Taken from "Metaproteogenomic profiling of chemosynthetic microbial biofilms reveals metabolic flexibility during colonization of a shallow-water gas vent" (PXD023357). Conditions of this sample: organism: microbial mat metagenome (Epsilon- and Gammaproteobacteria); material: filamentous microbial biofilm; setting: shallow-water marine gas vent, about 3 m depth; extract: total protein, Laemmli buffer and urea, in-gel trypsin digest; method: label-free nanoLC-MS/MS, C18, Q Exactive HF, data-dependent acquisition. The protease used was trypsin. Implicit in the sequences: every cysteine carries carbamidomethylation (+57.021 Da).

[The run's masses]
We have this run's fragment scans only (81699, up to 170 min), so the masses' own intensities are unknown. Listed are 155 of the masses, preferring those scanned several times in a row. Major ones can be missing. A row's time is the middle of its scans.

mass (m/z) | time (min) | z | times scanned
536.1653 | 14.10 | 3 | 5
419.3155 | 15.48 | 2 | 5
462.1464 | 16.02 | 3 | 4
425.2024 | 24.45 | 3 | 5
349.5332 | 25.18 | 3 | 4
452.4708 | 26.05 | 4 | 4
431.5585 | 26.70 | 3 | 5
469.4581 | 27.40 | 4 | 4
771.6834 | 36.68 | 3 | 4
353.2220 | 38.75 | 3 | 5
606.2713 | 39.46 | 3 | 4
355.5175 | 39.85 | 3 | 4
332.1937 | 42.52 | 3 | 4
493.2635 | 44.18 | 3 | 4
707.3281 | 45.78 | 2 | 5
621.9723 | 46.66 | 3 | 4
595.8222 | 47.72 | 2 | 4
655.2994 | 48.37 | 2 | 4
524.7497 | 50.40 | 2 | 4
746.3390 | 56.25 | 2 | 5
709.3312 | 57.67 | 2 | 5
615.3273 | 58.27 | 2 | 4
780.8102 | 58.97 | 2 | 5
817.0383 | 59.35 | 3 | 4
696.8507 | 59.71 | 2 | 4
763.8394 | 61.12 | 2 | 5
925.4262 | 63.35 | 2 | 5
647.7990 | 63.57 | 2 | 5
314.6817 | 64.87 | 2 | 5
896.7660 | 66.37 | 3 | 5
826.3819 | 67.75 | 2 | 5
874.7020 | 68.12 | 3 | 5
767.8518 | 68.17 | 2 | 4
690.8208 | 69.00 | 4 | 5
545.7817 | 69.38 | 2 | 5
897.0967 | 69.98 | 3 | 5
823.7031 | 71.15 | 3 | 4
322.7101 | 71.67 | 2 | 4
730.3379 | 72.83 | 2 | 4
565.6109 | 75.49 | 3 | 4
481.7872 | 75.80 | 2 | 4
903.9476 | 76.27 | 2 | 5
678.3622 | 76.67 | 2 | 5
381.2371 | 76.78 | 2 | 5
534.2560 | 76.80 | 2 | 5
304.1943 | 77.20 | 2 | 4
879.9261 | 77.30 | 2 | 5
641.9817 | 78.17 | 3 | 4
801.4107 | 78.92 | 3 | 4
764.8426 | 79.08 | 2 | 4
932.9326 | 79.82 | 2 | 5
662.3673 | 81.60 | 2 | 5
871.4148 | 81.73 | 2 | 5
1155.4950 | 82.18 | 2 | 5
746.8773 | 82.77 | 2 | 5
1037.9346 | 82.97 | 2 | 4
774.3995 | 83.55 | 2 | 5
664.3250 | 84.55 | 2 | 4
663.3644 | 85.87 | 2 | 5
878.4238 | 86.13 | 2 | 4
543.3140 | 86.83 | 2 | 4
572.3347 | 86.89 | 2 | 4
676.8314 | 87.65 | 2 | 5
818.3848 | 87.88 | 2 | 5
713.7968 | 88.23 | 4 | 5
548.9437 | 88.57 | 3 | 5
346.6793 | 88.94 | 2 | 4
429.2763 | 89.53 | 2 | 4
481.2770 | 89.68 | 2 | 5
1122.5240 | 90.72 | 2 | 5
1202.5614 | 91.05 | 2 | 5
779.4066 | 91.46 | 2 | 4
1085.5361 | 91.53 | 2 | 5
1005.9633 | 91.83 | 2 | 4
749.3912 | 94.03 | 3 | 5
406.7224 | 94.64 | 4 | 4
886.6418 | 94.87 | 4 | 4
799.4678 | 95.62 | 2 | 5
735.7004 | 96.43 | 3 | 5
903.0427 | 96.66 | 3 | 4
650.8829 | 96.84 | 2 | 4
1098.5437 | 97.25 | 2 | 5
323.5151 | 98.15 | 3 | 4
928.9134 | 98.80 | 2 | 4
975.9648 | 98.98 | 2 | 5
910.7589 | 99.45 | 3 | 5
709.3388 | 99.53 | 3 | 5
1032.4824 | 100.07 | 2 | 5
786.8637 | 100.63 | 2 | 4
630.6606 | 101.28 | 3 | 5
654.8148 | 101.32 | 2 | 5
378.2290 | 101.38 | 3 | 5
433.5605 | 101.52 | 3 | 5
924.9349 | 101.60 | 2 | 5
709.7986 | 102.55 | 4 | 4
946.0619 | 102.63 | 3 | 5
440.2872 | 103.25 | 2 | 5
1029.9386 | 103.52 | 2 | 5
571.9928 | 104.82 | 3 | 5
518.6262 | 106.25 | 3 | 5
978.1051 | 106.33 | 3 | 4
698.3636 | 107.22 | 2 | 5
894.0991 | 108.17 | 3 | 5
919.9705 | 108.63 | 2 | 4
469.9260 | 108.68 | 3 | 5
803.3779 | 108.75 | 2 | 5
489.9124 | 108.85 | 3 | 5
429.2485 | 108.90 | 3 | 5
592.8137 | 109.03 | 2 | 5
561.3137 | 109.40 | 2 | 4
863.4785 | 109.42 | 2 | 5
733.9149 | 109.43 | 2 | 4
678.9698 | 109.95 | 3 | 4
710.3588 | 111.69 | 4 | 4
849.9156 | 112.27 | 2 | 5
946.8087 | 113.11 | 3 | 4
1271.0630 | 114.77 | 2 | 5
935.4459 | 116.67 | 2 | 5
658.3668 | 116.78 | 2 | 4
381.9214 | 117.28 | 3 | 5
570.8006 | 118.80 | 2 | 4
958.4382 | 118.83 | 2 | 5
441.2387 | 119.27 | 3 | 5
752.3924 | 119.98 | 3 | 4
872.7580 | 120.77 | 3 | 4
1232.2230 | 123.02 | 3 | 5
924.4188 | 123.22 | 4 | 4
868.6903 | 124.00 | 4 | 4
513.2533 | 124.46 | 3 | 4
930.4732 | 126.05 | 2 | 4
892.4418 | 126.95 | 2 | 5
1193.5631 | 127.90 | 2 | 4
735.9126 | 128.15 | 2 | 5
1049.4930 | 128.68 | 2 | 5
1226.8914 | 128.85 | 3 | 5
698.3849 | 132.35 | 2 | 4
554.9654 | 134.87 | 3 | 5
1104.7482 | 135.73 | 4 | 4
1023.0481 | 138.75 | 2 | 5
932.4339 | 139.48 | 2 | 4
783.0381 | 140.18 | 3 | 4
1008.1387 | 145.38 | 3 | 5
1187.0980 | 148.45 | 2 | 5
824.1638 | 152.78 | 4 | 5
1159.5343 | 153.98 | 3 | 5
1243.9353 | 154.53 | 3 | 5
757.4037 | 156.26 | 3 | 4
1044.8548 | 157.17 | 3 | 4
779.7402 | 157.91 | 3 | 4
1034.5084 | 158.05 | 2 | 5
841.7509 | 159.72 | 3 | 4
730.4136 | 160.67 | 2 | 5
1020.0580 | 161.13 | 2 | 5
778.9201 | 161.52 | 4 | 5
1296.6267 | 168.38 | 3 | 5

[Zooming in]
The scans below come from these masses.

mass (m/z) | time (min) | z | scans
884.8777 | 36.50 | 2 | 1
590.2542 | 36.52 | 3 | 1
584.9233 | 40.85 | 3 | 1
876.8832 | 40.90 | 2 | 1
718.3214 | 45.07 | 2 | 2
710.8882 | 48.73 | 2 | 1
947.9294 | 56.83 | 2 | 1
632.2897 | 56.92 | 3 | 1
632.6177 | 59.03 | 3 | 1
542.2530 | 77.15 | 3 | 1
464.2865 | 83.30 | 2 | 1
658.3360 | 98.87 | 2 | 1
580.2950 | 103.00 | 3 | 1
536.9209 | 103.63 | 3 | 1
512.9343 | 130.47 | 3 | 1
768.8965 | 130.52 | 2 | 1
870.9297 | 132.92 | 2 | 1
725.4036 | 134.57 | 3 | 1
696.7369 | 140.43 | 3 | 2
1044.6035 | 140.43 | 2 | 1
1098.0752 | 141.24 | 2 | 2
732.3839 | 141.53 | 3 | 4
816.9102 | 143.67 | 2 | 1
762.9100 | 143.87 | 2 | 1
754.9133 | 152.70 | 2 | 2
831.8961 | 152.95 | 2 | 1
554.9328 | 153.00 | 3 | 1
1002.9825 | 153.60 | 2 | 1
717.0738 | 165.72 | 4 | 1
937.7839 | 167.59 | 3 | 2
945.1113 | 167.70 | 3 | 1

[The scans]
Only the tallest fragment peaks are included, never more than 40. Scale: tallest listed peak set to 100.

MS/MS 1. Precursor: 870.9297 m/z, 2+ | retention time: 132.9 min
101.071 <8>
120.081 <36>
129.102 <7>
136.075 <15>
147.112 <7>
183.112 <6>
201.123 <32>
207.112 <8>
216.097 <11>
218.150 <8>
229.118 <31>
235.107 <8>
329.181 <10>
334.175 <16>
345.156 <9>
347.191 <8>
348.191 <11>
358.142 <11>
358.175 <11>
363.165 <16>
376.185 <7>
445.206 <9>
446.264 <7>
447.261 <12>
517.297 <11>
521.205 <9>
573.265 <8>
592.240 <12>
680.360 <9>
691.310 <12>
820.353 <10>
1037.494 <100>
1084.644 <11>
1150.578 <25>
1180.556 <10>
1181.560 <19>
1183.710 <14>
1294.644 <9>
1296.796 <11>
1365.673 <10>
Likeliest peptide: EVFSQLPMEYAVEAK
Conf.: 0.99
Annotation: 101.071 = Imm-Q | 120.081 = Imm-F | 129.102 = y1-H2O | 136.075 = Imm-Y | 147.112 = y1 | 201.123 = a2 | 207.112 = internal FS-CO | 216.097 = internal SQ | 218.150 = y2 | 229.118 = b2 | 235.107 = internal FS | 329.181 = y3-H2O | 334.175 = internal VFS | 345.156 = internal FSQ-H2O | 347.191 = y3 | 348.191 = a3 | 358.142 = internal PME | 358.175 = b3-H2O | 363.165 = internal FSQ | 376.185 = b3 | 445.206 = b4-H2O | 446.264 = y4 | 517.297 = y5 | 521.205 = internal PMEY | 573.265 = b5-H2O | 592.240 = internal PMEYA | 680.360 = y6 | 691.310 = internal PMEYAV | 1037.494 = y9 | 1150.578 = y10 | 1365.673 = y12

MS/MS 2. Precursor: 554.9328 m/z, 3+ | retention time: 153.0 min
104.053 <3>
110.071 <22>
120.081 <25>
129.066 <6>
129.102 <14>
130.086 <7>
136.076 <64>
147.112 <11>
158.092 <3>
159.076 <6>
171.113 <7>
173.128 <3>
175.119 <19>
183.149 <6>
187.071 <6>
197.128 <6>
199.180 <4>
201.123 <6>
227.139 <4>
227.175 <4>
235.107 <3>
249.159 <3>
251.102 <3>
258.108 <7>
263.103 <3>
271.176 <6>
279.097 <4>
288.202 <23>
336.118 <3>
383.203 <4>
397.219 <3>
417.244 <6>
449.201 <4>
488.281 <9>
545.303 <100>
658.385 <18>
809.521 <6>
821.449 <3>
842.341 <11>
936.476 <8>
Likeliest peptide: IGYDFMDYLGAELR
Conf.: 0.50
Competing matches: LGYDFMDYLGAELR (confidence 0.50)
Annotation, assuming the first: 104.053 = Imm-M | 120.081 = Imm-F | 129.066 = internal GA | 136.076 = Imm-Y | 158.092 = y1-NH3 | 171.113 = b2 | 175.119 = y1 | 235.107 = internal DF-CO | 251.102 = internal YD-CO | 258.108 = internal GAE | 263.103 = internal DF | 271.176 = y2-NH3 | 279.097 = internal YD | 288.202 = y2 | 336.118 = internal GYD | 417.244 = y3 | 449.201 = b4 | 488.281 = y4 | 545.303 = y5 | 658.385 = y6 | 821.449 = y7 | 842.341 = b7 | 936.476 = y8

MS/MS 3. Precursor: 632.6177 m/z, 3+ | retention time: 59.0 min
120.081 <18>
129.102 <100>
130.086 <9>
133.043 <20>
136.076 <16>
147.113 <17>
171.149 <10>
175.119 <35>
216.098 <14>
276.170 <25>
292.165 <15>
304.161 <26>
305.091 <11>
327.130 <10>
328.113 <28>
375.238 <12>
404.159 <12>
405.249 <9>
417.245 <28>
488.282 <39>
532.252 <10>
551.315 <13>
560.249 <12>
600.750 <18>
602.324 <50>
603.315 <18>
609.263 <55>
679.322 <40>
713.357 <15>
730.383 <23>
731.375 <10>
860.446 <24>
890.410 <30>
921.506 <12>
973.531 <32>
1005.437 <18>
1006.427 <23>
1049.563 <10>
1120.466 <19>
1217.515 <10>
Likeliest peptide: FKVSGCPN[+0.9840]DCQNAIER
Conf.: 0.98
Annotation: 120.081 = Imm-F | 133.043 = Imm-C(cam) | 175.119 = y1 | 276.170 = b2 | 304.161 = y2 | 305.091 = internal SGC | 328.113 = internal PN[+0.9840]D | 375.238 = b3 | 404.159 = internal VSGC | 417.245 = y3 | 488.282 = y4 | 600.750 = y10-NH3^2+ | 602.324 = y5 | 609.263 = y10^2+ | 679.322 = b6 | 713.357 = y6-NH3 | 730.383 = y6 | 890.410 = y7 | 1005.437 = y8 | 1006.427 = b9 | 1120.466 = y9 | 1217.515 = y10

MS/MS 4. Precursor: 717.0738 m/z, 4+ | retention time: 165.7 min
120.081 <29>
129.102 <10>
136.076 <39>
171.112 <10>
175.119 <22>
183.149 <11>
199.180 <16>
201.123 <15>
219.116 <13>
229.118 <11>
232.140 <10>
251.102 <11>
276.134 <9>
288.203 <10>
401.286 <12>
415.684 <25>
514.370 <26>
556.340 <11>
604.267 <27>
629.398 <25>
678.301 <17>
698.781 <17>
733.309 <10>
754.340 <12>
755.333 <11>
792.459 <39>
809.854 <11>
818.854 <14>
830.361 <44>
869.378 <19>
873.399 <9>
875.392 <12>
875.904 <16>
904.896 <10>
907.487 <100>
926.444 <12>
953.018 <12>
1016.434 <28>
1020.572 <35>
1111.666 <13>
Likeliest peptide: VGPTM[+15.9949]EEDELIQLIDALNPENEEGR + a calcium ion in place of two protons (+37.947 Da) (site open)
Conf.: 0.40
Annotation: 129.102 = a2 | 175.119 = y1 | 232.140 = y2 | 415.684 = y7^2+ | 604.267 = y5 | 733.309 = y6 | 754.340 = y13^2+ | 809.854 = y14-NH3^2+ | 830.361 = y7

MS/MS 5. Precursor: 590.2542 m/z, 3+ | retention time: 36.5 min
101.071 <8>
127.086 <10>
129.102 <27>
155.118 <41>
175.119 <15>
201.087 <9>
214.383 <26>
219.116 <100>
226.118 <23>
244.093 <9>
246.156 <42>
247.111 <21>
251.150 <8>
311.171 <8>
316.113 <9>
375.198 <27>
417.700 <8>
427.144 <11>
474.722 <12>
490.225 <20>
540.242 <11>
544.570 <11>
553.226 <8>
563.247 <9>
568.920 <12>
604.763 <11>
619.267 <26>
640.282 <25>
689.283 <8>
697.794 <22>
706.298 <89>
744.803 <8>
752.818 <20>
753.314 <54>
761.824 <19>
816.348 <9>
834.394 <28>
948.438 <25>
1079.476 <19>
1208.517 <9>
Likeliest peptide: M[+15.9949]VQDAEMNKSEDEAR
Conf.: 0.99
Annotation: 101.071 = Imm-Q | 175.119 = y1 | 201.087 = internal AE | 219.116 = a2 | 244.093 = internal QD | 246.156 = y2 | 247.111 = b2 | 311.171 = b3-CH4SO | 316.113 = internal DAE | 375.198 = y3 | 417.700 = y7^2+ | 474.722 = y8^2+ | 490.225 = y4 | 540.242 = y9^2+ | 568.920 = precursor-CH4SO^3+ | 604.763 = y10^2+ | 619.267 = y5 | 640.282 = y11^2+ | 706.298 = y6 | 752.818 = y13-H2O^2+ | 753.314 = y13-NH3^2+ | 761.824 = y13^2+ | 834.394 = y7 | 948.438 = y8 | 1079.476 = y9 | 1208.517 = y10

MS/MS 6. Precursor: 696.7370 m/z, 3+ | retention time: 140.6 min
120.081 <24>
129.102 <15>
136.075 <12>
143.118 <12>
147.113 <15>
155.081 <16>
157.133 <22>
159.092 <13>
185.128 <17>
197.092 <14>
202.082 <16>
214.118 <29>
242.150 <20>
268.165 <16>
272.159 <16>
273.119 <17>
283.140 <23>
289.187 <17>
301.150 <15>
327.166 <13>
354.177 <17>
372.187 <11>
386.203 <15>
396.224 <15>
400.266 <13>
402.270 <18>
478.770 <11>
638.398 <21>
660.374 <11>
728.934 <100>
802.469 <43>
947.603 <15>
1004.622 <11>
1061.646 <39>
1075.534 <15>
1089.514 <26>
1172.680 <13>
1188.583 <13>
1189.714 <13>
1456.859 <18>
Likeliest peptide: VNSAIFPGLQGGPLVHVIAAK
Conf.: 0.99
Annotation: 120.081 = Imm-F | 129.102 = y1-H2O | 147.113 = y1 | 155.081 = internal PG | 157.133 = internal AI-CO | 185.128 = internal AI | 197.092 = b2-NH3 | 202.082 = internal NS | 214.118 = b2 | 242.150 = internal LQ | 268.165 = internal PGL | 272.159 = y3-NH3 | 273.119 = internal NSA | 283.140 = b3-H2O | 289.187 = y3 | 301.150 = b3 | 354.177 = b4-H2O | 372.187 = b4 | 386.203 = internal NSAI | 396.224 = internal PGLQ | 402.270 = y4 | 638.398 = y6 | 728.934 = y15^2+ | 802.469 = y16^2+ | 947.603 = y9 | 1004.622 = y10 | 1061.646 = y11 | 1172.680 = y12-NH3 | 1456.859 = y15

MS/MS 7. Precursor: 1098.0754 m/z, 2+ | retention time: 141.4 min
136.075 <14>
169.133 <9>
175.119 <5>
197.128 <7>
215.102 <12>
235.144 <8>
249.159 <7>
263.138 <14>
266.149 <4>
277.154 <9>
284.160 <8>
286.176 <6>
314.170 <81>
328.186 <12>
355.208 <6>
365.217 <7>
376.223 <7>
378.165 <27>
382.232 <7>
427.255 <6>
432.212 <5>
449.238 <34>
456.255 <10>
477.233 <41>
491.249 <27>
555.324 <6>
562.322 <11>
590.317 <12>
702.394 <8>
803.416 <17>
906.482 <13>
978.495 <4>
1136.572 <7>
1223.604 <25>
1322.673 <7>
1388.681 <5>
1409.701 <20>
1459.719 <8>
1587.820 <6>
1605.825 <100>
Likeliest peptide: VDVYIPVSVSTEGFFVTHAK
Conf.: 0.99
Annotation: 136.075 = Imm-Y | 169.133 = internal PV-CO | 197.128 = internal PV | 215.102 = b2 | 235.144 = internal VY-CO | 249.159 = internal YI-CO | 263.138 = internal VY | 266.149 = internal PVS-H2O | 277.154 = internal YI | 284.160 = internal PVS | 286.176 = a3 | 314.170 = b3 | 355.208 = y3 | 376.223 = internal VYI | 378.165 = internal DVY | 449.238 = a4 | 456.255 = y4 | 477.233 = b4 | 491.249 = internal DVYI | 555.324 = y5 | 562.322 = a5 | 590.317 = b5 | 702.394 = y6 | 803.416 = y15^2+ | 906.482 = y8 | 1136.572 = y10 | 1223.604 = y11 | 1322.673 = y12 | 1409.701 = y13 | 1587.820 = y15-H2O | 1605.825 = y15

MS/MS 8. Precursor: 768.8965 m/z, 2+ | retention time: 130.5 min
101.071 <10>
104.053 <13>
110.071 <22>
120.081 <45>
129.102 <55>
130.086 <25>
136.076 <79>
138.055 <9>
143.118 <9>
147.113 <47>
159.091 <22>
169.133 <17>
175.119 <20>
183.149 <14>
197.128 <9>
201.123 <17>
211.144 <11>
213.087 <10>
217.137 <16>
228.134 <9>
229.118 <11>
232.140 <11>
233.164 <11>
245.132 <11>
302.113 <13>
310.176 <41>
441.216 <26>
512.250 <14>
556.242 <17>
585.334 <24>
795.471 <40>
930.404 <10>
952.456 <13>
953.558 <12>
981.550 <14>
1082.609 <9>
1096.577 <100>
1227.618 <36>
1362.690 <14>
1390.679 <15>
Likeliest peptide: LRDLSPLWDMYK
Conf.: 0.98
Annotation: 104.053 = Imm-M | 129.102 = y1-H2O | 130.086 = y1-NH3 | 136.076 = Imm-Y | 147.113 = y1 | 159.091 = Imm-W | 183.149 = internal PL-CO | 201.123 = internal LS | 211.144 = internal PL | 229.118 = internal DL | 302.113 = internal WD | 310.176 = y2 | 441.216 = y3 | 512.250 = internal PLWD | 556.242 = y4 | 585.334 = b5 | 795.471 = b7 | 952.456 = y7 | 953.558 = a8 | 981.550 = b8 | 1096.577 = b9 | 1227.618 = b10 | 1362.690 = a11 | 1390.679 = b11

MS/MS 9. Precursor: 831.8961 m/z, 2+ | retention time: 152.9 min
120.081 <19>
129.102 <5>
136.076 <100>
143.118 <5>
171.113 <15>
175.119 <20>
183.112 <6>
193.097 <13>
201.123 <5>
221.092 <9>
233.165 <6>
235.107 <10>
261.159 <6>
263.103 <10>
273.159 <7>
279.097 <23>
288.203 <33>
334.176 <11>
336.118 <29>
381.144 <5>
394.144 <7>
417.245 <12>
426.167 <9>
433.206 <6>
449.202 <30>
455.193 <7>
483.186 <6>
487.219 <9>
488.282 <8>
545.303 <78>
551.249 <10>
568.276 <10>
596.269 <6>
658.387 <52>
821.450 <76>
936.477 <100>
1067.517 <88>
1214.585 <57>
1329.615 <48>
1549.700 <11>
Likeliest peptide: IGYDFMDYLGAELR
Conf.: 0.50
Competing matches: LGYDFMDYLGAELR (confidence 0.50)
Annotation, assuming the first: 120.081 = Imm-F | 136.076 = Imm-Y | 143.118 = a2 | 171.113 = b2 | 175.119 = y1 | 193.097 = internal GY-CO | 221.092 = internal GY | 235.107 = internal DF-CO | 263.103 = internal DF | 279.097 = internal YD | 288.203 = y2 | 334.176 = b3 | 336.118 = internal GYD | 394.144 = internal DFM | 417.245 = y3 | 426.167 = internal YDF | 449.202 = b4 | 483.186 = internal GYDF | 488.282 = y4 | 545.303 = y5 | 568.276 = a5 | 596.269 = b5 | 658.387 = y6 | 821.450 = y7 | 936.477 = y8 | 1067.517 = y9 | 1214.585 = y10 | 1329.615 = y11 | 1549.700 = y13

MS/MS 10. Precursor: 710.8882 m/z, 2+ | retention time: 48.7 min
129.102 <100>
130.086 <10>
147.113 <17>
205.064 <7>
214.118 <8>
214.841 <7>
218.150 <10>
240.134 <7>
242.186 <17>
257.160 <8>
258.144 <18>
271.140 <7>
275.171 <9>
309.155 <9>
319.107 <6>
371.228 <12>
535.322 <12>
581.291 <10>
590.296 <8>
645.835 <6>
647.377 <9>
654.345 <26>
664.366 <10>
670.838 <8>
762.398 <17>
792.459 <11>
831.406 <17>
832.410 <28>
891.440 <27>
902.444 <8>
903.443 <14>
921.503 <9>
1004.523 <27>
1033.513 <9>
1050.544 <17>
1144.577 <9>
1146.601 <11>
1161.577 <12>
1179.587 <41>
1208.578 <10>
Likeliest peptide: LKEEEKEFLQK
Conf.: 0.99
Annotation: 129.102 = y1-H2O | 130.086 = y1-NH3 | 147.113 = y1 | 242.186 = b2 | 257.160 = y2-H2O | 258.144 = y2-NH3 | 275.171 = y2 | 371.228 = b3 | 535.322 = y4 | 581.291 = y9-H2O^2+ | 590.296 = y9^2+ | 645.835 = y10-NH3^2+ | 654.345 = y10^2+ | 664.366 = y5 | 792.459 = y6 | 921.503 = y7 | 1033.513 = b8 | 1050.544 = y8 | 1146.601 = b9 | 1161.577 = y9-H2O | 1179.587 = y9

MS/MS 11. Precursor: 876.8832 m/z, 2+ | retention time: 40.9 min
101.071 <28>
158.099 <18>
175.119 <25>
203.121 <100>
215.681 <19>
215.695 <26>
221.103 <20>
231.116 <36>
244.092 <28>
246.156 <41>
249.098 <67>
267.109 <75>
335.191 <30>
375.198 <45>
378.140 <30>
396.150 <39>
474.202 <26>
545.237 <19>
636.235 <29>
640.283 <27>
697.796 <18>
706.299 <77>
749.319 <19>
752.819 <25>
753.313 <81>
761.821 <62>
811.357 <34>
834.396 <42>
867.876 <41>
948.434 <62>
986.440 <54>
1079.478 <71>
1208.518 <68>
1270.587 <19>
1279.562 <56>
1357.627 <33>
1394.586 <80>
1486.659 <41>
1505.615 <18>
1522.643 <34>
Relative to scan 5, the neutral mass is about 15.99 Da lighter. The peaks in common include that scan's y3, y6, y7, y8, y9, y10, y11^2+ and y13^2+. Shifted by that mass: that scan's b2 to 231.116.
Likeliest peptide: MVQDAEMNKSEDEAR
Conf.: 0.99
Annotation: 101.071 = Imm-Q | 175.119 = y1 | 203.121 = a2 | 231.116 = b2 | 244.092 = internal QD | 246.156 = y2 | 375.198 = y3 | 474.202 = b4 | 545.237 = b5 | 640.283 = y11^2+ | 697.796 = y12^2+ | 706.299 = y6 | 752.819 = y13-H2O^2+ | 753.313 = y13-NH3^2+ | 761.821 = y13^2+ | 811.357 = y14^2+ | 834.396 = y7 | 867.876 = precursor-H2O^2+ | 948.434 = y8 | 1079.478 = y9 | 1208.518 = y10 | 1279.562 = y11 | 1394.586 = y12 | 1505.615 = y13-NH3 | 1522.643 = y13

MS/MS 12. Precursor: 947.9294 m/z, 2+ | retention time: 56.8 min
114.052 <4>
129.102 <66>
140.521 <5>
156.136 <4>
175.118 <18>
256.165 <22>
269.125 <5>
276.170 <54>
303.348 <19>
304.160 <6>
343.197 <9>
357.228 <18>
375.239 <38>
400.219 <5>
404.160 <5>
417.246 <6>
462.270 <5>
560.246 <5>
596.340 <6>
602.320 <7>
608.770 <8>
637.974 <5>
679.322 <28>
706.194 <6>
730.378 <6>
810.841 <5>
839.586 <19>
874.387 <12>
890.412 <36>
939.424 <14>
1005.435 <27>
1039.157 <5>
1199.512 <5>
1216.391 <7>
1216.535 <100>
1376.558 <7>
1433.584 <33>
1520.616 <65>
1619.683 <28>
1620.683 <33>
Against scan 3, the neutral mass is about 0.99 Da lighter. Shared peaks include scan 3's b2, b3, b6, y1, y2, y3, y5 and y6. Moved by the same mass, divided by the ion's charge: that scan's b9 to 1005.435, y10 to 1216.535, y10^2+ to 608.770.
Likeliest peptide: FKVSGCPNDCQNAIER
Conf.: 0.99
Annotation: 175.118 = y1 | 276.170 = b2 | 304.160 = y2 | 357.228 = b3-H2O | 375.239 = b3 | 400.219 = y3-NH3 | 404.160 = internal VSGC | 417.246 = y3 | 462.270 = b4 | 560.246 = y9^2+ | 602.320 = y5 | 608.770 = y10^2+ | 679.322 = b6 | 730.378 = y6 | 874.387 = y15^2+ | 890.412 = b8 | 939.424 = precursor-NH3^2+ | 1005.435 = b9 | 1199.512 = y10-NH3 | 1216.535 = y10 | 1376.558 = y11 | 1433.584 = y12 | 1520.616 = y13 | 1619.683 = y14 | 1620.683 = y14 iso1

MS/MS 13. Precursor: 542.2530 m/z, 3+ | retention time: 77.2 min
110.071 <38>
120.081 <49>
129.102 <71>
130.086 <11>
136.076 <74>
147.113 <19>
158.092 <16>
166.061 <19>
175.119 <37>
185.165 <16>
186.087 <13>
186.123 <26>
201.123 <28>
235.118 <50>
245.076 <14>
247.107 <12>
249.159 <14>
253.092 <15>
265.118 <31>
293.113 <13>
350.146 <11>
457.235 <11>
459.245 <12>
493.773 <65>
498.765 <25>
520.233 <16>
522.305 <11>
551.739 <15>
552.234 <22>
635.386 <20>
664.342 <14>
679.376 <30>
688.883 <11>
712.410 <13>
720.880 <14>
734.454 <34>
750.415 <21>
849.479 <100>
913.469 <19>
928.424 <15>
Likeliest peptide: EYIVQDGDVM[+15.9949]HFR
Conf.: 0.85
Annotation: 110.071 = Imm-H | 120.081 = Imm-F | 136.076 = Imm-Y | 158.092 = y1-NH3 | 175.119 = y1 | 265.118 = a2 | 293.113 = b2 | 459.245 = y3 | 551.739 = y9-H2O^2+ | 552.234 = y9-NH3^2+ | 928.424 = y8-CH4SO

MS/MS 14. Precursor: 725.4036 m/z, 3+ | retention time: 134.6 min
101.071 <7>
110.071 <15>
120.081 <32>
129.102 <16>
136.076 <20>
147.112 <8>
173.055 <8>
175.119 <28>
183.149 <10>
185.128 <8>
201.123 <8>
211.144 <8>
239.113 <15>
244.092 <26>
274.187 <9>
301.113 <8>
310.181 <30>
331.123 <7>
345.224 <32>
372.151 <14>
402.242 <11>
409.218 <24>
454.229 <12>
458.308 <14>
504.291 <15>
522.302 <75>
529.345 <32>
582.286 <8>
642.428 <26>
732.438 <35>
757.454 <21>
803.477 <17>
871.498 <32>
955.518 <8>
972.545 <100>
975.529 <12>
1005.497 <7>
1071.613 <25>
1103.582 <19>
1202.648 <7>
Likeliest peptide: HTAVIPIAGDQVTNDIAVALR
Conf.: 0.99
Annotation: 101.071 = Imm-Q | 110.071 = Imm-H | 173.055 = internal GD | 175.119 = y1 | 183.149 = internal IP-CO | 185.128 = internal IA | 201.123 = internal VT | 211.144 = internal IP | 239.113 = b2 | 244.092 = internal DQ | 301.113 = internal GDQ | 310.181 = b6^2+ | 331.123 = internal TND | 372.151 = internal AGDQ | 402.242 = b8^2+ | 409.218 = b4 | 454.229 = internal PIAGD | 458.308 = y4 | 504.291 = b5-H2O | 522.302 = b5 | 529.345 = y5 | 582.286 = internal PIAGDQ | 642.428 = y6 | 732.438 = b7 | 757.454 = y7 | 803.477 = b8 | 871.498 = y8 | 955.518 = y9-NH3 | 972.545 = y9 | 975.529 = b10 | 1071.613 = y10 | 1103.582 = b11 | 1202.648 = b12

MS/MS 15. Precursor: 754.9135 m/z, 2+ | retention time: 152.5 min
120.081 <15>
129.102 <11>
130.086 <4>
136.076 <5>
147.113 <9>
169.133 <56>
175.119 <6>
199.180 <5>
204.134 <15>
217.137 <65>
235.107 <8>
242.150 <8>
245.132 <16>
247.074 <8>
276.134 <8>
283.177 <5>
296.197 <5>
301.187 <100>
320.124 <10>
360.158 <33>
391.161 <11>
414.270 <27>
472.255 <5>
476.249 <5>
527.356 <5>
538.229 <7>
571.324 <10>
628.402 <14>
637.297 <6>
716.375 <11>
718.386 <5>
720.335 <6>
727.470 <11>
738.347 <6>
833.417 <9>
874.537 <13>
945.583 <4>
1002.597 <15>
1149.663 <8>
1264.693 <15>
Likeliest peptide: LMDFGAFVTILPGK
Conf.: 0.50
Competing matches: IMDFGAFVTILPGK (confidence 0.50)
Annotation, assuming the first: 120.081 = Imm-F | 129.102 = y1-H2O | 130.086 = y1-NH3 | 147.113 = y1 | 204.134 = y2 | 217.137 = a2 | 245.132 = b2 | 247.074 = internal MD | 276.134 = internal FGA | 283.177 = y3-H2O | 301.187 = y3 | 320.124 = internal DFG | 360.158 = b3 | 391.161 = internal DFGA | 414.270 = y4 | 527.356 = y5 | 628.402 = y6 | 727.470 = y7 | 874.537 = y8 | 945.583 = y9 | 1002.597 = y10 | 1149.663 = y11 | 1264.693 = y12

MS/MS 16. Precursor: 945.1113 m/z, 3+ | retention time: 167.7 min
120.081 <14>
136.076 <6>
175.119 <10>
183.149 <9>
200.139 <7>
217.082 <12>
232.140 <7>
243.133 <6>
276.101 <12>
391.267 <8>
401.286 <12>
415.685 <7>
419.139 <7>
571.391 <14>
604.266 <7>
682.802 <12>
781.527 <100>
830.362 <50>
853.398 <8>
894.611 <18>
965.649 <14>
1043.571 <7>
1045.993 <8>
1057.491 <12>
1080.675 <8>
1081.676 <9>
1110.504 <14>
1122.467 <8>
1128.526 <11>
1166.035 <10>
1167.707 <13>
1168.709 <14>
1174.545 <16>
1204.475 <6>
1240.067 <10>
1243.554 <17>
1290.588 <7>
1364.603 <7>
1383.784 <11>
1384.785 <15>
Likeliest peptide: VGPTMEEDELIQLIDALNPENEEGR and a sodium ion in place of a proton (+21.982 Da), position not fixed by the fragments
Conf.: 0.40
Annotation: 175.119 = y1 | 232.140 = y2 | 415.685 = y7^2+ | 604.266 = y5 | 830.362 = y7 | 1057.491 = y9 | 1128.526 = y10 | 1166.035 = y20-NH3^2+ | 1174.545 = y20^2+ | 1240.067 = y21^2+ | 1243.554 = y11 | 1290.588 = y22^2+ | 1364.603 = b12

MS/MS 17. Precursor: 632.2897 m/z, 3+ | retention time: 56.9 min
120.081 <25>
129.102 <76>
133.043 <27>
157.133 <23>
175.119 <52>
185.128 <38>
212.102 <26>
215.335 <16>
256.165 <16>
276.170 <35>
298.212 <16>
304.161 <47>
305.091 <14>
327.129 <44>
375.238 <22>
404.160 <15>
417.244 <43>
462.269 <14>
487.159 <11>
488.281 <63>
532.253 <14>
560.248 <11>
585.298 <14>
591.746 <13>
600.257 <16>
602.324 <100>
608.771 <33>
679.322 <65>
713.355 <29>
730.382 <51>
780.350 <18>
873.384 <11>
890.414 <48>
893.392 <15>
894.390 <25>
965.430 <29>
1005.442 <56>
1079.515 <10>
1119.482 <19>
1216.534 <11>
The same neutral mass as scan 12, at another charge and at about the same time. The peaks in common include that scan's y1, y2, y3, y5, y6, y9^2+, y10 and y10^2+.
Likeliest peptide: FKVSGCPNDCQNAIER
Conf.: 0.99
Annotation: 120.081 = Imm-F | 133.043 = Imm-C(cam) | 157.133 = internal AI-CO | 175.119 = y1 | 185.128 = internal AI | 212.102 = internal PN | 276.170 = b2 | 304.161 = y2 | 305.091 = internal SGC | 327.129 = internal PND | 375.238 = b3 | 404.160 = internal VSGC | 417.244 = y3 | 462.269 = b4 | 487.159 = internal CPND | 488.281 = y4 | 560.248 = y9^2+ | 585.298 = y5-NH3 | 600.257 = y10-NH3^2+ | 602.324 = y5 | 608.771 = y10^2+ | 679.322 = b6 | 713.355 = y6-NH3 | 730.382 = y6 | 873.384 = b8-NH3 | 890.414 = b8 | 1005.442 = b9 | 1119.482 = y9 | 1216.534 = y10

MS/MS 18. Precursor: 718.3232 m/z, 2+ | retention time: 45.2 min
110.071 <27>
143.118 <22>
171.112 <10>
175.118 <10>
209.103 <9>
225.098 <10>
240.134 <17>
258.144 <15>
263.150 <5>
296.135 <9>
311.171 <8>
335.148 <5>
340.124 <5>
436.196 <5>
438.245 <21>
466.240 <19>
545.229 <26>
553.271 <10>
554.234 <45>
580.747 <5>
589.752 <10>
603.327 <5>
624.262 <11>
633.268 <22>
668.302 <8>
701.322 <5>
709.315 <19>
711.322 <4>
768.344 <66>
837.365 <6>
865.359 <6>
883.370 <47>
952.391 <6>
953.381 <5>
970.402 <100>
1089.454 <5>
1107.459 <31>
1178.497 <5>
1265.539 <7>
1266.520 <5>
Likeliest peptide: GISAHSN[+0.9840]GFQTCR
Conf.: 0.99
Annotation: 110.071 = Imm-H | 143.118 = a2 | 171.112 = b2 | 175.118 = y1 | 209.103 = internal AH | 225.098 = internal HS | 240.134 = b3-H2O | 258.144 = b3 | 296.135 = internal SAH | 311.171 = b4-H2O | 335.148 = y2 | 340.124 = internal HSN[+0.9840] | 436.196 = y3 | 438.245 = a5 | 466.240 = b5 | 545.229 = y9-H2O^2+ | 553.271 = b6 | 554.234 = y9^2+ | 580.747 = y10-H2O^2+ | 589.752 = y10^2+ | 624.262 = y11-H2O^2+ | 633.268 = y11^2+ | 668.302 = b7 | 709.315 = precursor-H2O^2+ | 711.322 = y5 | 768.344 = y6 | 865.359 = y7-H2O | 883.370 = y7 | 952.391 = y8-H2O | 953.381 = y8-NH3 | 970.402 = y8 | 1089.454 = y9-H2O | 1107.459 = y9 | 1178.497 = y10 | 1265.539 = y11

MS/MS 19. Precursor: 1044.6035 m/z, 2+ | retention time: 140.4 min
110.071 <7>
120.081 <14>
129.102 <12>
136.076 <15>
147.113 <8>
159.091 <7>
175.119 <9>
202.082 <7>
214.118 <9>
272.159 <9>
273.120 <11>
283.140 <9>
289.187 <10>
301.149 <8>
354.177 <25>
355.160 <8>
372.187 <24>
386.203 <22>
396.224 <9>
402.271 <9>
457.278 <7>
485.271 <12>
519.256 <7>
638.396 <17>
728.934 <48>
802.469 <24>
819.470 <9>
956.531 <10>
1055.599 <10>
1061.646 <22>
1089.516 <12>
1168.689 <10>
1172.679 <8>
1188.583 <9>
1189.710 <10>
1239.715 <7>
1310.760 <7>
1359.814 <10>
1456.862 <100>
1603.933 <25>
The same neutral mass as scan 6, at another charge and at about the same time. The peaks in common include scan 6's y1, y3, y4, y6, y11, y15, y15^2+ and y16^2+.
Likeliest peptide: VNSAIFPGLQGGPLVHVIAAK
Conf.: 0.99
Annotation: 110.071 = Imm-H | 120.081 = Imm-F | 129.102 = y1-H2O | 147.113 = y1 | 202.082 = internal NS | 214.118 = b2 | 272.159 = y3-NH3 | 273.120 = internal NSA | 283.140 = b3-H2O | 289.187 = y3 | 301.149 = b3 | 354.177 = b4-H2O | 355.160 = b4-NH3 | 372.187 = b4 | 386.203 = internal NSAI | 396.224 = internal PGLQ | 402.271 = y4 | 457.278 = a5 | 485.271 = b5 | 638.396 = y6 | 728.934 = y15^2+ | 802.469 = y16^2+ | 1061.646 = y11 | 1172.679 = y12-NH3 | 1189.710 = y12 | 1359.814 = y14 | 1456.862 = y15 | 1603.933 = y16

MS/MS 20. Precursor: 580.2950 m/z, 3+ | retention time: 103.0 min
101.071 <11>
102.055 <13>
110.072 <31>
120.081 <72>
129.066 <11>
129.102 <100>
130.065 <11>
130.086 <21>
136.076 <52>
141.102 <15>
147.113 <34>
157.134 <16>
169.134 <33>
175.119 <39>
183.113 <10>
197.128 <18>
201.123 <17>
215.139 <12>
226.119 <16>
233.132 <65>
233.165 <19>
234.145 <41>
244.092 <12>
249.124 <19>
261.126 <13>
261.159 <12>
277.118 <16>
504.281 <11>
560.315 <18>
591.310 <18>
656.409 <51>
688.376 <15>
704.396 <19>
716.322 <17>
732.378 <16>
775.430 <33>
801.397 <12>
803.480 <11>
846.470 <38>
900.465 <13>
Likeliest peptide: M[+15.9949]IFEDQLAAIKNDSK
Conf.: 0.99
Annotation: 101.071 = Imm-Q | 102.055 = Imm-E | 120.081 = Imm-F | 129.102 = y1-H2O | 130.086 = y1-NH3 | 147.113 = y1 | 197.128 = b2-CH4SO | 233.132 = a2 | 234.145 = y2 | 261.126 = b2 | 591.310 = y5 | 704.396 = y6 | 716.322 = b6-CH4SO | 775.430 = y7 | 846.470 = y8

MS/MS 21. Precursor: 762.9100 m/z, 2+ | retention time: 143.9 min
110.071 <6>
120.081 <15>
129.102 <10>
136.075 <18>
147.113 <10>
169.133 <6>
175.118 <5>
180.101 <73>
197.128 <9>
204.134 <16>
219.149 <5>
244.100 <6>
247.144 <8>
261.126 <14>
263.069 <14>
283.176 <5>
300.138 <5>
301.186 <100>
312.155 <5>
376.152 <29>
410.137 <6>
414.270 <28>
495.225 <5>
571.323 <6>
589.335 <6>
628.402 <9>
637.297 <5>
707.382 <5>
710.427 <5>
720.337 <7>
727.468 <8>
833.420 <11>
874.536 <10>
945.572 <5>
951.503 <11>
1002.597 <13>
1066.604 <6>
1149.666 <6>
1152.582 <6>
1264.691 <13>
Likeliest peptide: LM[+15.9949]DFGAFVTILPGK
Conf.: 0.50
Competing matches: IM[+15.9949]DFGAFVTILPGK (confidence 0.50)
Annotation, assuming the first: 120.081 = Imm-F | 129.102 = y1-H2O | 147.113 = y1 | 197.128 = b2-CH4SO | 204.134 = y2 | 219.149 = internal FV-CO | 247.144 = internal FV | 261.126 = b2 | 263.069 = internal M[+15.9949]D | 283.176 = y3-H2O | 301.186 = y3 | 312.155 = b3-CH4SO | 376.152 = b3 | 410.137 = internal M[+15.9949]DF | 414.270 = y4 | 628.402 = y6 | 727.468 = y7 | 833.420 = b8-CH4SO | 874.536 = y8 | 945.572 = y9 | 1002.597 = y10 | 1149.666 = y11 | 1264.691 = y12

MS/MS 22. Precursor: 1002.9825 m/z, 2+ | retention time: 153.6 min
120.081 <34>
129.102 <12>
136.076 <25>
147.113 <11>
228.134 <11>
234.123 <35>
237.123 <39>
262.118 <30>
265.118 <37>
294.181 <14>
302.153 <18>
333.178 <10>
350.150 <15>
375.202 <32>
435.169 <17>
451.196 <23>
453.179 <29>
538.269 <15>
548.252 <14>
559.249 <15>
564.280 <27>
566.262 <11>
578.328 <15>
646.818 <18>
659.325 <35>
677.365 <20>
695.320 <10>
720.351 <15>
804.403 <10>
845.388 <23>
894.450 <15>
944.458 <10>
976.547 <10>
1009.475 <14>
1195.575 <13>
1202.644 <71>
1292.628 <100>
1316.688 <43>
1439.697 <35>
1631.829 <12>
Likeliest peptide: TYMGIFPSVDNAMNAVFK
Conf.: 0.99
Annotation: 120.081 = Imm-F | 129.102 = y1-H2O | 136.076 = Imm-Y | 147.113 = y1 | 237.123 = a2 | 265.118 = b2 | 294.181 = y2 | 302.153 = internal MGI | 435.169 = b4-H2O | 453.179 = b4 | 538.269 = a5 | 548.252 = b5-H2O | 566.262 = b5 | 578.328 = y5 | 646.818 = y12^2+ | 695.320 = b6-H2O | 720.351 = y13^2+ | 894.450 = y8 | 1009.475 = y9 | 1195.575 = y11 | 1292.628 = y12 | 1439.697 = y13

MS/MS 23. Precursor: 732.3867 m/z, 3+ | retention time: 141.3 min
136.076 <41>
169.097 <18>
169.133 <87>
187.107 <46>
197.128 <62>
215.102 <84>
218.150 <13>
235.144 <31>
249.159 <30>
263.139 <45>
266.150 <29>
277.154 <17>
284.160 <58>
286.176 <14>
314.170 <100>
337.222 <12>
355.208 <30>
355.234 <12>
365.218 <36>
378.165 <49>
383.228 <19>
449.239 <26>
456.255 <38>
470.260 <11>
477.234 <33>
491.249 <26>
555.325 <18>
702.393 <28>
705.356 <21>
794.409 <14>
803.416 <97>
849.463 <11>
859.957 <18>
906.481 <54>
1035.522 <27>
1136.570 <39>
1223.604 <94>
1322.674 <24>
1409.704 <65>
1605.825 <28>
The same neutral mass as scan 7, in a different charge state and at about the same time. Shared peaks include scan 7's y6, y8, y10, y11, y12, y13, y15 and y15^2+.
Likeliest peptide: VDVYIPVSVSTEGFFVTHAK
Conf.: 0.99
Annotation: 136.076 = Imm-Y | 169.133 = internal PV-CO | 187.107 = a2 | 197.128 = internal PV | 215.102 = b2 | 218.150 = y2 | 235.144 = internal VY-CO | 249.159 = internal YI-CO | 263.139 = internal VY | 266.150 = internal PVS-H2O | 277.154 = internal YI | 284.160 = internal PVS | 286.176 = a3 | 314.170 = b3 | 355.208 = y3 | 378.165 = internal DVY | 383.228 = internal PVSV | 449.239 = a4 | 456.255 = y4 | 470.260 = internal PVSVS | 477.234 = b4 | 491.249 = internal DVYI | 555.325 = y5 | 702.393 = y6 | 705.356 = y13^2+ | 794.409 = y15-H2O^2+ | 803.416 = y15^2+ | 849.463 = y7 | 859.957 = y16^2+ | 906.481 = y8 | 1035.522 = y9 | 1136.570 = y10 | 1223.604 = y11 | 1322.674 = y12 | 1409.704 = y13 | 1605.825 = y15

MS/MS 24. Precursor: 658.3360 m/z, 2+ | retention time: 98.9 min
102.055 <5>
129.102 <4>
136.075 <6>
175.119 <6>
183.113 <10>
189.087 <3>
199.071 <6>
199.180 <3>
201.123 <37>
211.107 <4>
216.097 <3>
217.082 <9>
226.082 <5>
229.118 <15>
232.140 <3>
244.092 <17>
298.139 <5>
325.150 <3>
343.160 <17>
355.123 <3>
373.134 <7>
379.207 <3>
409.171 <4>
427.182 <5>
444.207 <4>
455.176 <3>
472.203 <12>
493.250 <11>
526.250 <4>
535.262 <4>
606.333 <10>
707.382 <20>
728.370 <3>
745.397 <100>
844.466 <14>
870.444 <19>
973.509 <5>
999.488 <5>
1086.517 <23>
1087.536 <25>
Likeliest peptide: VENEVPLSSWR
Conf.: 0.99
Annotation: 102.055 = Imm-E | 175.119 = y1 | 201.123 = a2 | 211.107 = b2-H2O | 216.097 = internal EN-CO | 226.082 = internal EN-H2O | 229.118 = b2 | 244.092 = internal EN | 325.150 = b3-H2O | 343.160 = b3 | 355.123 = internal ENE-H2O | 373.134 = internal ENE | 444.207 = a4 | 455.176 = b4-NH3 | 472.203 = b4 | 535.262 = y4 | 728.370 = y6-NH3 | 745.397 = y6 | 844.466 = y7 | 973.509 = y8

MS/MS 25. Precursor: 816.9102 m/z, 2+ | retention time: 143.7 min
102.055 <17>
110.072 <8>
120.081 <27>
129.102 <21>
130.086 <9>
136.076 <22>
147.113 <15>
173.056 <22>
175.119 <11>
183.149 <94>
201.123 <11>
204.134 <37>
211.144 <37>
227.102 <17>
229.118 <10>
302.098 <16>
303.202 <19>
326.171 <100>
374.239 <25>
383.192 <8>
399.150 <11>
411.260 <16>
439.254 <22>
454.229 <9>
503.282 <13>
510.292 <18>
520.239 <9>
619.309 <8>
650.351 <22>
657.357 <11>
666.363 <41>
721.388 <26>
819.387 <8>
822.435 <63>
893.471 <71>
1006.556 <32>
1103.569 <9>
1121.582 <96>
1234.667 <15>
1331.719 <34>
Likeliest peptide: DGEPIDLATAFEAVGK
Conf.: 0.99
Annotation: 102.055 = Imm-E | 120.081 = Imm-F | 129.102 = y1-H2O | 130.086 = y1-NH3 | 147.113 = y1 | 173.056 = b2 | 183.149 = internal PI-CO | 201.123 = internal ID-CO | 204.134 = y2 | 211.144 = internal PI | 227.102 = internal EP | 229.118 = internal ID | 302.098 = b3 | 303.202 = y3 | 326.171 = internal PID | 374.239 = y4 | 399.150 = b4 | 439.254 = internal PIDL | 503.282 = y5 | 510.292 = internal PIDLA | 650.351 = y6 | 657.357 = y13-H2O^2+ | 666.363 = y13^2+ | 721.388 = y7 | 822.435 = y8 | 893.471 = y9 | 1006.556 = y10 | 1103.569 = y11-H2O | 1121.582 = y11 | 1234.667 = y12 | 1331.719 = y13

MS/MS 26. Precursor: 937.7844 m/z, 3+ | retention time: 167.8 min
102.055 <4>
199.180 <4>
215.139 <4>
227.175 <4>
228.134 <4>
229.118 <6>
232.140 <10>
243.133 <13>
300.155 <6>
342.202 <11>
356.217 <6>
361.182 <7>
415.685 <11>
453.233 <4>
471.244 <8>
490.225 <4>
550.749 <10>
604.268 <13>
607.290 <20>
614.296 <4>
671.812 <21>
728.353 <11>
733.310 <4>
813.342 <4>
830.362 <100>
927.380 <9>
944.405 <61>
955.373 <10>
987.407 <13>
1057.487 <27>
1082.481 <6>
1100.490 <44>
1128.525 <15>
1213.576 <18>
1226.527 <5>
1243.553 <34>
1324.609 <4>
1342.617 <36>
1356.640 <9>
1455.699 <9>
Likeliest peptide: VGPTMEEDELIQLIDALNPENEEGR
Conf.: 0.99
Annotation: 102.055 = Imm-E | 199.180 = internal LI-CO | 215.139 = internal EL-CO | 227.175 = internal LI | 228.134 = internal LN | 229.118 = internal ID | 232.140 = y2 | 243.133 = internal EL | 300.155 = internal IDA | 342.202 = internal LID | 356.217 = internal ELI | 361.182 = y3 | 415.685 = y7^2+ | 471.244 = internal DELI | 490.225 = y4 | 604.268 = y5 | 733.310 = y6 | 813.342 = y7-NH3 | 830.362 = y7 | 927.380 = y8-NH3 | 944.405 = y8 | 1057.487 = y9 | 1128.525 = y10 | 1226.527 = y11-NH3 | 1243.553 = y11 | 1324.609 = b12-H2O | 1342.617 = b12 | 1356.640 = y12 | 1455.699 = b13

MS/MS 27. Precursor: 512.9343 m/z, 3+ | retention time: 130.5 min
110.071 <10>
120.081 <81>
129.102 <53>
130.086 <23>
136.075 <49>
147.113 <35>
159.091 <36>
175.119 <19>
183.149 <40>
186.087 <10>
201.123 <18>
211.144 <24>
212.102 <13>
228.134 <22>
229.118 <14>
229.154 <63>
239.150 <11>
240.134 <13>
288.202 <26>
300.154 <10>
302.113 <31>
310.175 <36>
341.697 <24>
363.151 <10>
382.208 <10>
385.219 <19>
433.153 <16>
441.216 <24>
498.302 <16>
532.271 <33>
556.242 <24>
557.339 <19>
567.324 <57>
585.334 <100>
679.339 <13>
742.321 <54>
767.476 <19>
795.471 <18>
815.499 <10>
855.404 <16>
Same neutral mass as scan 8, at another charge and at about the same time. Recurring here: that scan's b5, b7, y1, y2, y3 and y4.
Likeliest peptide: LRDLSPLWDMYK
Conf.: 0.99
Annotation: 129.102 = y1-H2O | 130.086 = y1-NH3 | 136.075 = Imm-Y | 147.113 = y1 | 159.091 = Imm-W | 183.149 = internal PL-CO | 201.123 = internal LS | 211.144 = internal PL | 229.118 = internal DL | 302.113 = internal WD | 310.175 = y2 | 341.697 = b6^2+ | 363.151 = y5-NH3^2+ | 385.219 = b3 | 433.153 = internal WDM | 441.216 = y3 | 498.302 = b4 | 556.242 = y4 | 557.339 = a5 | 567.324 = b5-H2O | 585.334 = b5 | 742.321 = y5 | 767.476 = a7 | 795.471 = b7 | 855.404 = y6

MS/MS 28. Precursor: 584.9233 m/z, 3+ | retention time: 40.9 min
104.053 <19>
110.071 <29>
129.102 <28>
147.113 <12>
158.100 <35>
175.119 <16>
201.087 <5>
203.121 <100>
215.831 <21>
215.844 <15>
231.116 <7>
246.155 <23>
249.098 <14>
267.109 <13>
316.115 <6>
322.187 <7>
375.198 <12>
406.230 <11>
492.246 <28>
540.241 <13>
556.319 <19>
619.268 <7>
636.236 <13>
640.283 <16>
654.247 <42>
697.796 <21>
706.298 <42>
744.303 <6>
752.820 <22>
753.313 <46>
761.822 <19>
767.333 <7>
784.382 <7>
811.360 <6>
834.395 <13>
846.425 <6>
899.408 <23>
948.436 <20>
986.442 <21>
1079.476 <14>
The same neutral mass as scan 11, at another charge and at about the same time. Shared peaks include scan 11's y6, y7, y8, y9, y11^2+, y12^2+, y13^2+ and y14^2+.
Likeliest peptide: MVQDAEMNKSEDEAR
Conf.: 0.99
Annotation: 104.053 = Imm-M | 175.119 = y1 | 201.087 = internal AE | 203.121 = a2 | 231.116 = b2 | 246.155 = y2 | 316.115 = internal DAE | 375.198 = y3 | 540.241 = y9^2+ | 619.268 = y5 | 640.283 = y11^2+ | 697.796 = y12^2+ | 706.298 = y6 | 752.820 = y13-H2O^2+ | 753.313 = y13-NH3^2+ | 761.822 = y13^2+ | 811.360 = y14^2+ | 834.395 = y7 | 948.436 = y8 | 1079.476 = y9

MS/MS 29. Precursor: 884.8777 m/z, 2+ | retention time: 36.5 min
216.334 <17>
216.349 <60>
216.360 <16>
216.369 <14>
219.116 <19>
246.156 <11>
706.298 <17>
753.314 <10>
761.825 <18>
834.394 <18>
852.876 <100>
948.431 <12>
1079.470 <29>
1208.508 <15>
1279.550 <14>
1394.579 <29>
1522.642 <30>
Same neutral mass as scan 5, at another charge and at about the same time. Shared peaks include that scan's y2, y6, y7, y8, y9, y10 and y13^2+.
Likeliest peptide: M[+15.9949]VQDAEMNKSEDEAR
Conf.: 0.99
Annotation: 219.116 = a2 | 246.156 = y2 | 706.298 = y6 | 753.314 = y13-NH3^2+ | 761.825 = y13^2+ | 834.394 = y7 | 852.876 = precursor-CH4SO^2+ | 948.431 = y8 | 1079.470 = y9 | 1208.508 = y10 | 1279.550 = b11 | 1394.579 = b12 | 1522.642 = y13

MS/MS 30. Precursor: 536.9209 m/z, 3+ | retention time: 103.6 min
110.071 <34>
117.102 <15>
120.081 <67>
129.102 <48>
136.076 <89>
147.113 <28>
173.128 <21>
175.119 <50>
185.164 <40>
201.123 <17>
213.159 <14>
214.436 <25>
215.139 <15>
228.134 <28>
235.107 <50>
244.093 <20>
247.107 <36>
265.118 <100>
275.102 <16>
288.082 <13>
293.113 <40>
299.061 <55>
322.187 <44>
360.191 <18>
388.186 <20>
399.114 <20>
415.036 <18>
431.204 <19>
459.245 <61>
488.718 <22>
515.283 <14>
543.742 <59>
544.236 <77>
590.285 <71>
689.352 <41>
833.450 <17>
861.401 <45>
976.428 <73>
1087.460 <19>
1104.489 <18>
Against scan 13, this peptide measures about 16.00 Da lighter. Recurring here: scan 13's b2, y1 and y3.
Likeliest peptide: EYIVQDGDVMHFR
Conf.: 0.99
Annotation: 110.071 = Imm-H | 120.081 = Imm-F | 136.076 = Imm-Y | 175.119 = y1 | 185.164 = internal IV-CO | 213.159 = internal IV | 228.134 = internal VQ | 244.093 = internal QD | 265.118 = a2 | 275.102 = b2-H2O | 288.082 = internal DGD | 293.113 = b2 | 322.187 = y2 | 388.186 = b3-H2O | 431.204 = y7^2+ | 459.245 = y3 | 488.718 = y8^2+ | 543.742 = y9-H2O^2+ | 544.236 = y9-NH3^2+ | 590.285 = y4 | 689.352 = y5 | 861.401 = y7 | 976.428 = y8 | 1087.460 = y9-NH3 | 1104.489 = y9

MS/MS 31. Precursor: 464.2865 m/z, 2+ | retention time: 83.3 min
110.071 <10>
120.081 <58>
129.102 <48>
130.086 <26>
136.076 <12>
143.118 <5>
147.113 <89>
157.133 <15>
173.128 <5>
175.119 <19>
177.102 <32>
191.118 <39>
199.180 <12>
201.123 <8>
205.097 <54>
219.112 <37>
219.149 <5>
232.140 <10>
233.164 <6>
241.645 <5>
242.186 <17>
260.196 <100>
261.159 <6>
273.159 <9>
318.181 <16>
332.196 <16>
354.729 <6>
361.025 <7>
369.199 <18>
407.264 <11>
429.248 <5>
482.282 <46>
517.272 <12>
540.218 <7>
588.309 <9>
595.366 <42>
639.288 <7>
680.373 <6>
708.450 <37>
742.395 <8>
Likeliest peptide: AFIILHGR via the M+1 peak
Conf.: 0.75
Competing matches: AFLILGHR via the M+1 peak (confidence 0.15)
Annotation, assuming the first: 110.071 = Imm-H | 120.081 = Imm-F | 175.119 = y1 | 191.118 = a2 | 219.112 = b2 | 232.140 = y2 | 241.645 = y4^2+ | 332.196 = b3 | 354.729 = y6^2+ | 369.199 = y3 | 482.282 = y4 | 595.366 = y5 | 708.450 = y6

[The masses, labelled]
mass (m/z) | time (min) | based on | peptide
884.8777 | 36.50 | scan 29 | M[+15.9949]VQDAEMNKSEDEAR
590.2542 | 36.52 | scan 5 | M[+15.9949]VQDAEMNKSEDEAR
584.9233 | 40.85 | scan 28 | MVQDAEMNKSEDEAR
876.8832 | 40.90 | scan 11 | MVQDAEMNKSEDEAR
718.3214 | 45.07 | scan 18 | GISAHSN[+0.9840]GFQTCR
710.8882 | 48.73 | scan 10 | LKEEEKEFLQK
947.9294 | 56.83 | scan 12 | FKVSGCPNDCQNAIER
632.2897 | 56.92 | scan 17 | FKVSGCPNDCQNAIER
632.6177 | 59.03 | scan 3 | FKVSGCPN[+0.9840]DCQNAIER
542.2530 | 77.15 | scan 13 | EYIVQDGDVM[+15.9949]HFR
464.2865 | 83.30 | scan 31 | AFIILHGR via the M+1 peak (uncertain)
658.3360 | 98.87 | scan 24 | VENEVPLSSWR
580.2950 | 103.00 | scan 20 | M[+15.9949]IFEDQLAAIKNDSK
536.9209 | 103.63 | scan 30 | EYIVQDGDVMHFR
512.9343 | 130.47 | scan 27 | LRDLSPLWDMYK
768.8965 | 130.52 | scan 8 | LRDLSPLWDMYK
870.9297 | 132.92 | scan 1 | EVFSQLPMEYAVEAK
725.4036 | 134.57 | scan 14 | HTAVIPIAGDQVTNDIAVALR
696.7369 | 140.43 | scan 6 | VNSAIFPGLQGGPLVHVIAAK
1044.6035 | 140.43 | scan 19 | VNSAIFPGLQGGPLVHVIAAK
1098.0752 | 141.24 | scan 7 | VDVYIPVSVSTEGFFVTHAK
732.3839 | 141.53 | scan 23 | VDVYIPVSVSTEGFFVTHAK
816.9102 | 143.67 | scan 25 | DGEPIDLATAFEAVGK
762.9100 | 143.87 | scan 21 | LM[+15.9949]DFGAFVTILPGK (I or L uncertain)
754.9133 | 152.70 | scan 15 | LMDFGAFVTILPGK (I or L uncertain)
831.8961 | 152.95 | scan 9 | IGYDFMDYLGAELR (I or L uncertain)
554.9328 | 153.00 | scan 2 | IGYDFMDYLGAELR (I or L uncertain)
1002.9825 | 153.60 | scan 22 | TYMGIFPSVDNAMNAVFK
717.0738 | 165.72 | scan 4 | VGPTM[+15.9949]EEDELIQLIDALNPENEEGR, carrying a calcium ion in place of two protons (+37.947 Da) at an undetermined site (only a guess)
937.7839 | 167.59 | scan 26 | VGPTMEEDELIQLIDALNPENEEGR
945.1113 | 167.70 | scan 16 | VGPTMEEDELIQLIDALNPENEEGR plus a sodium ion in place of a proton (+21.982 Da), site not determined (only a guess)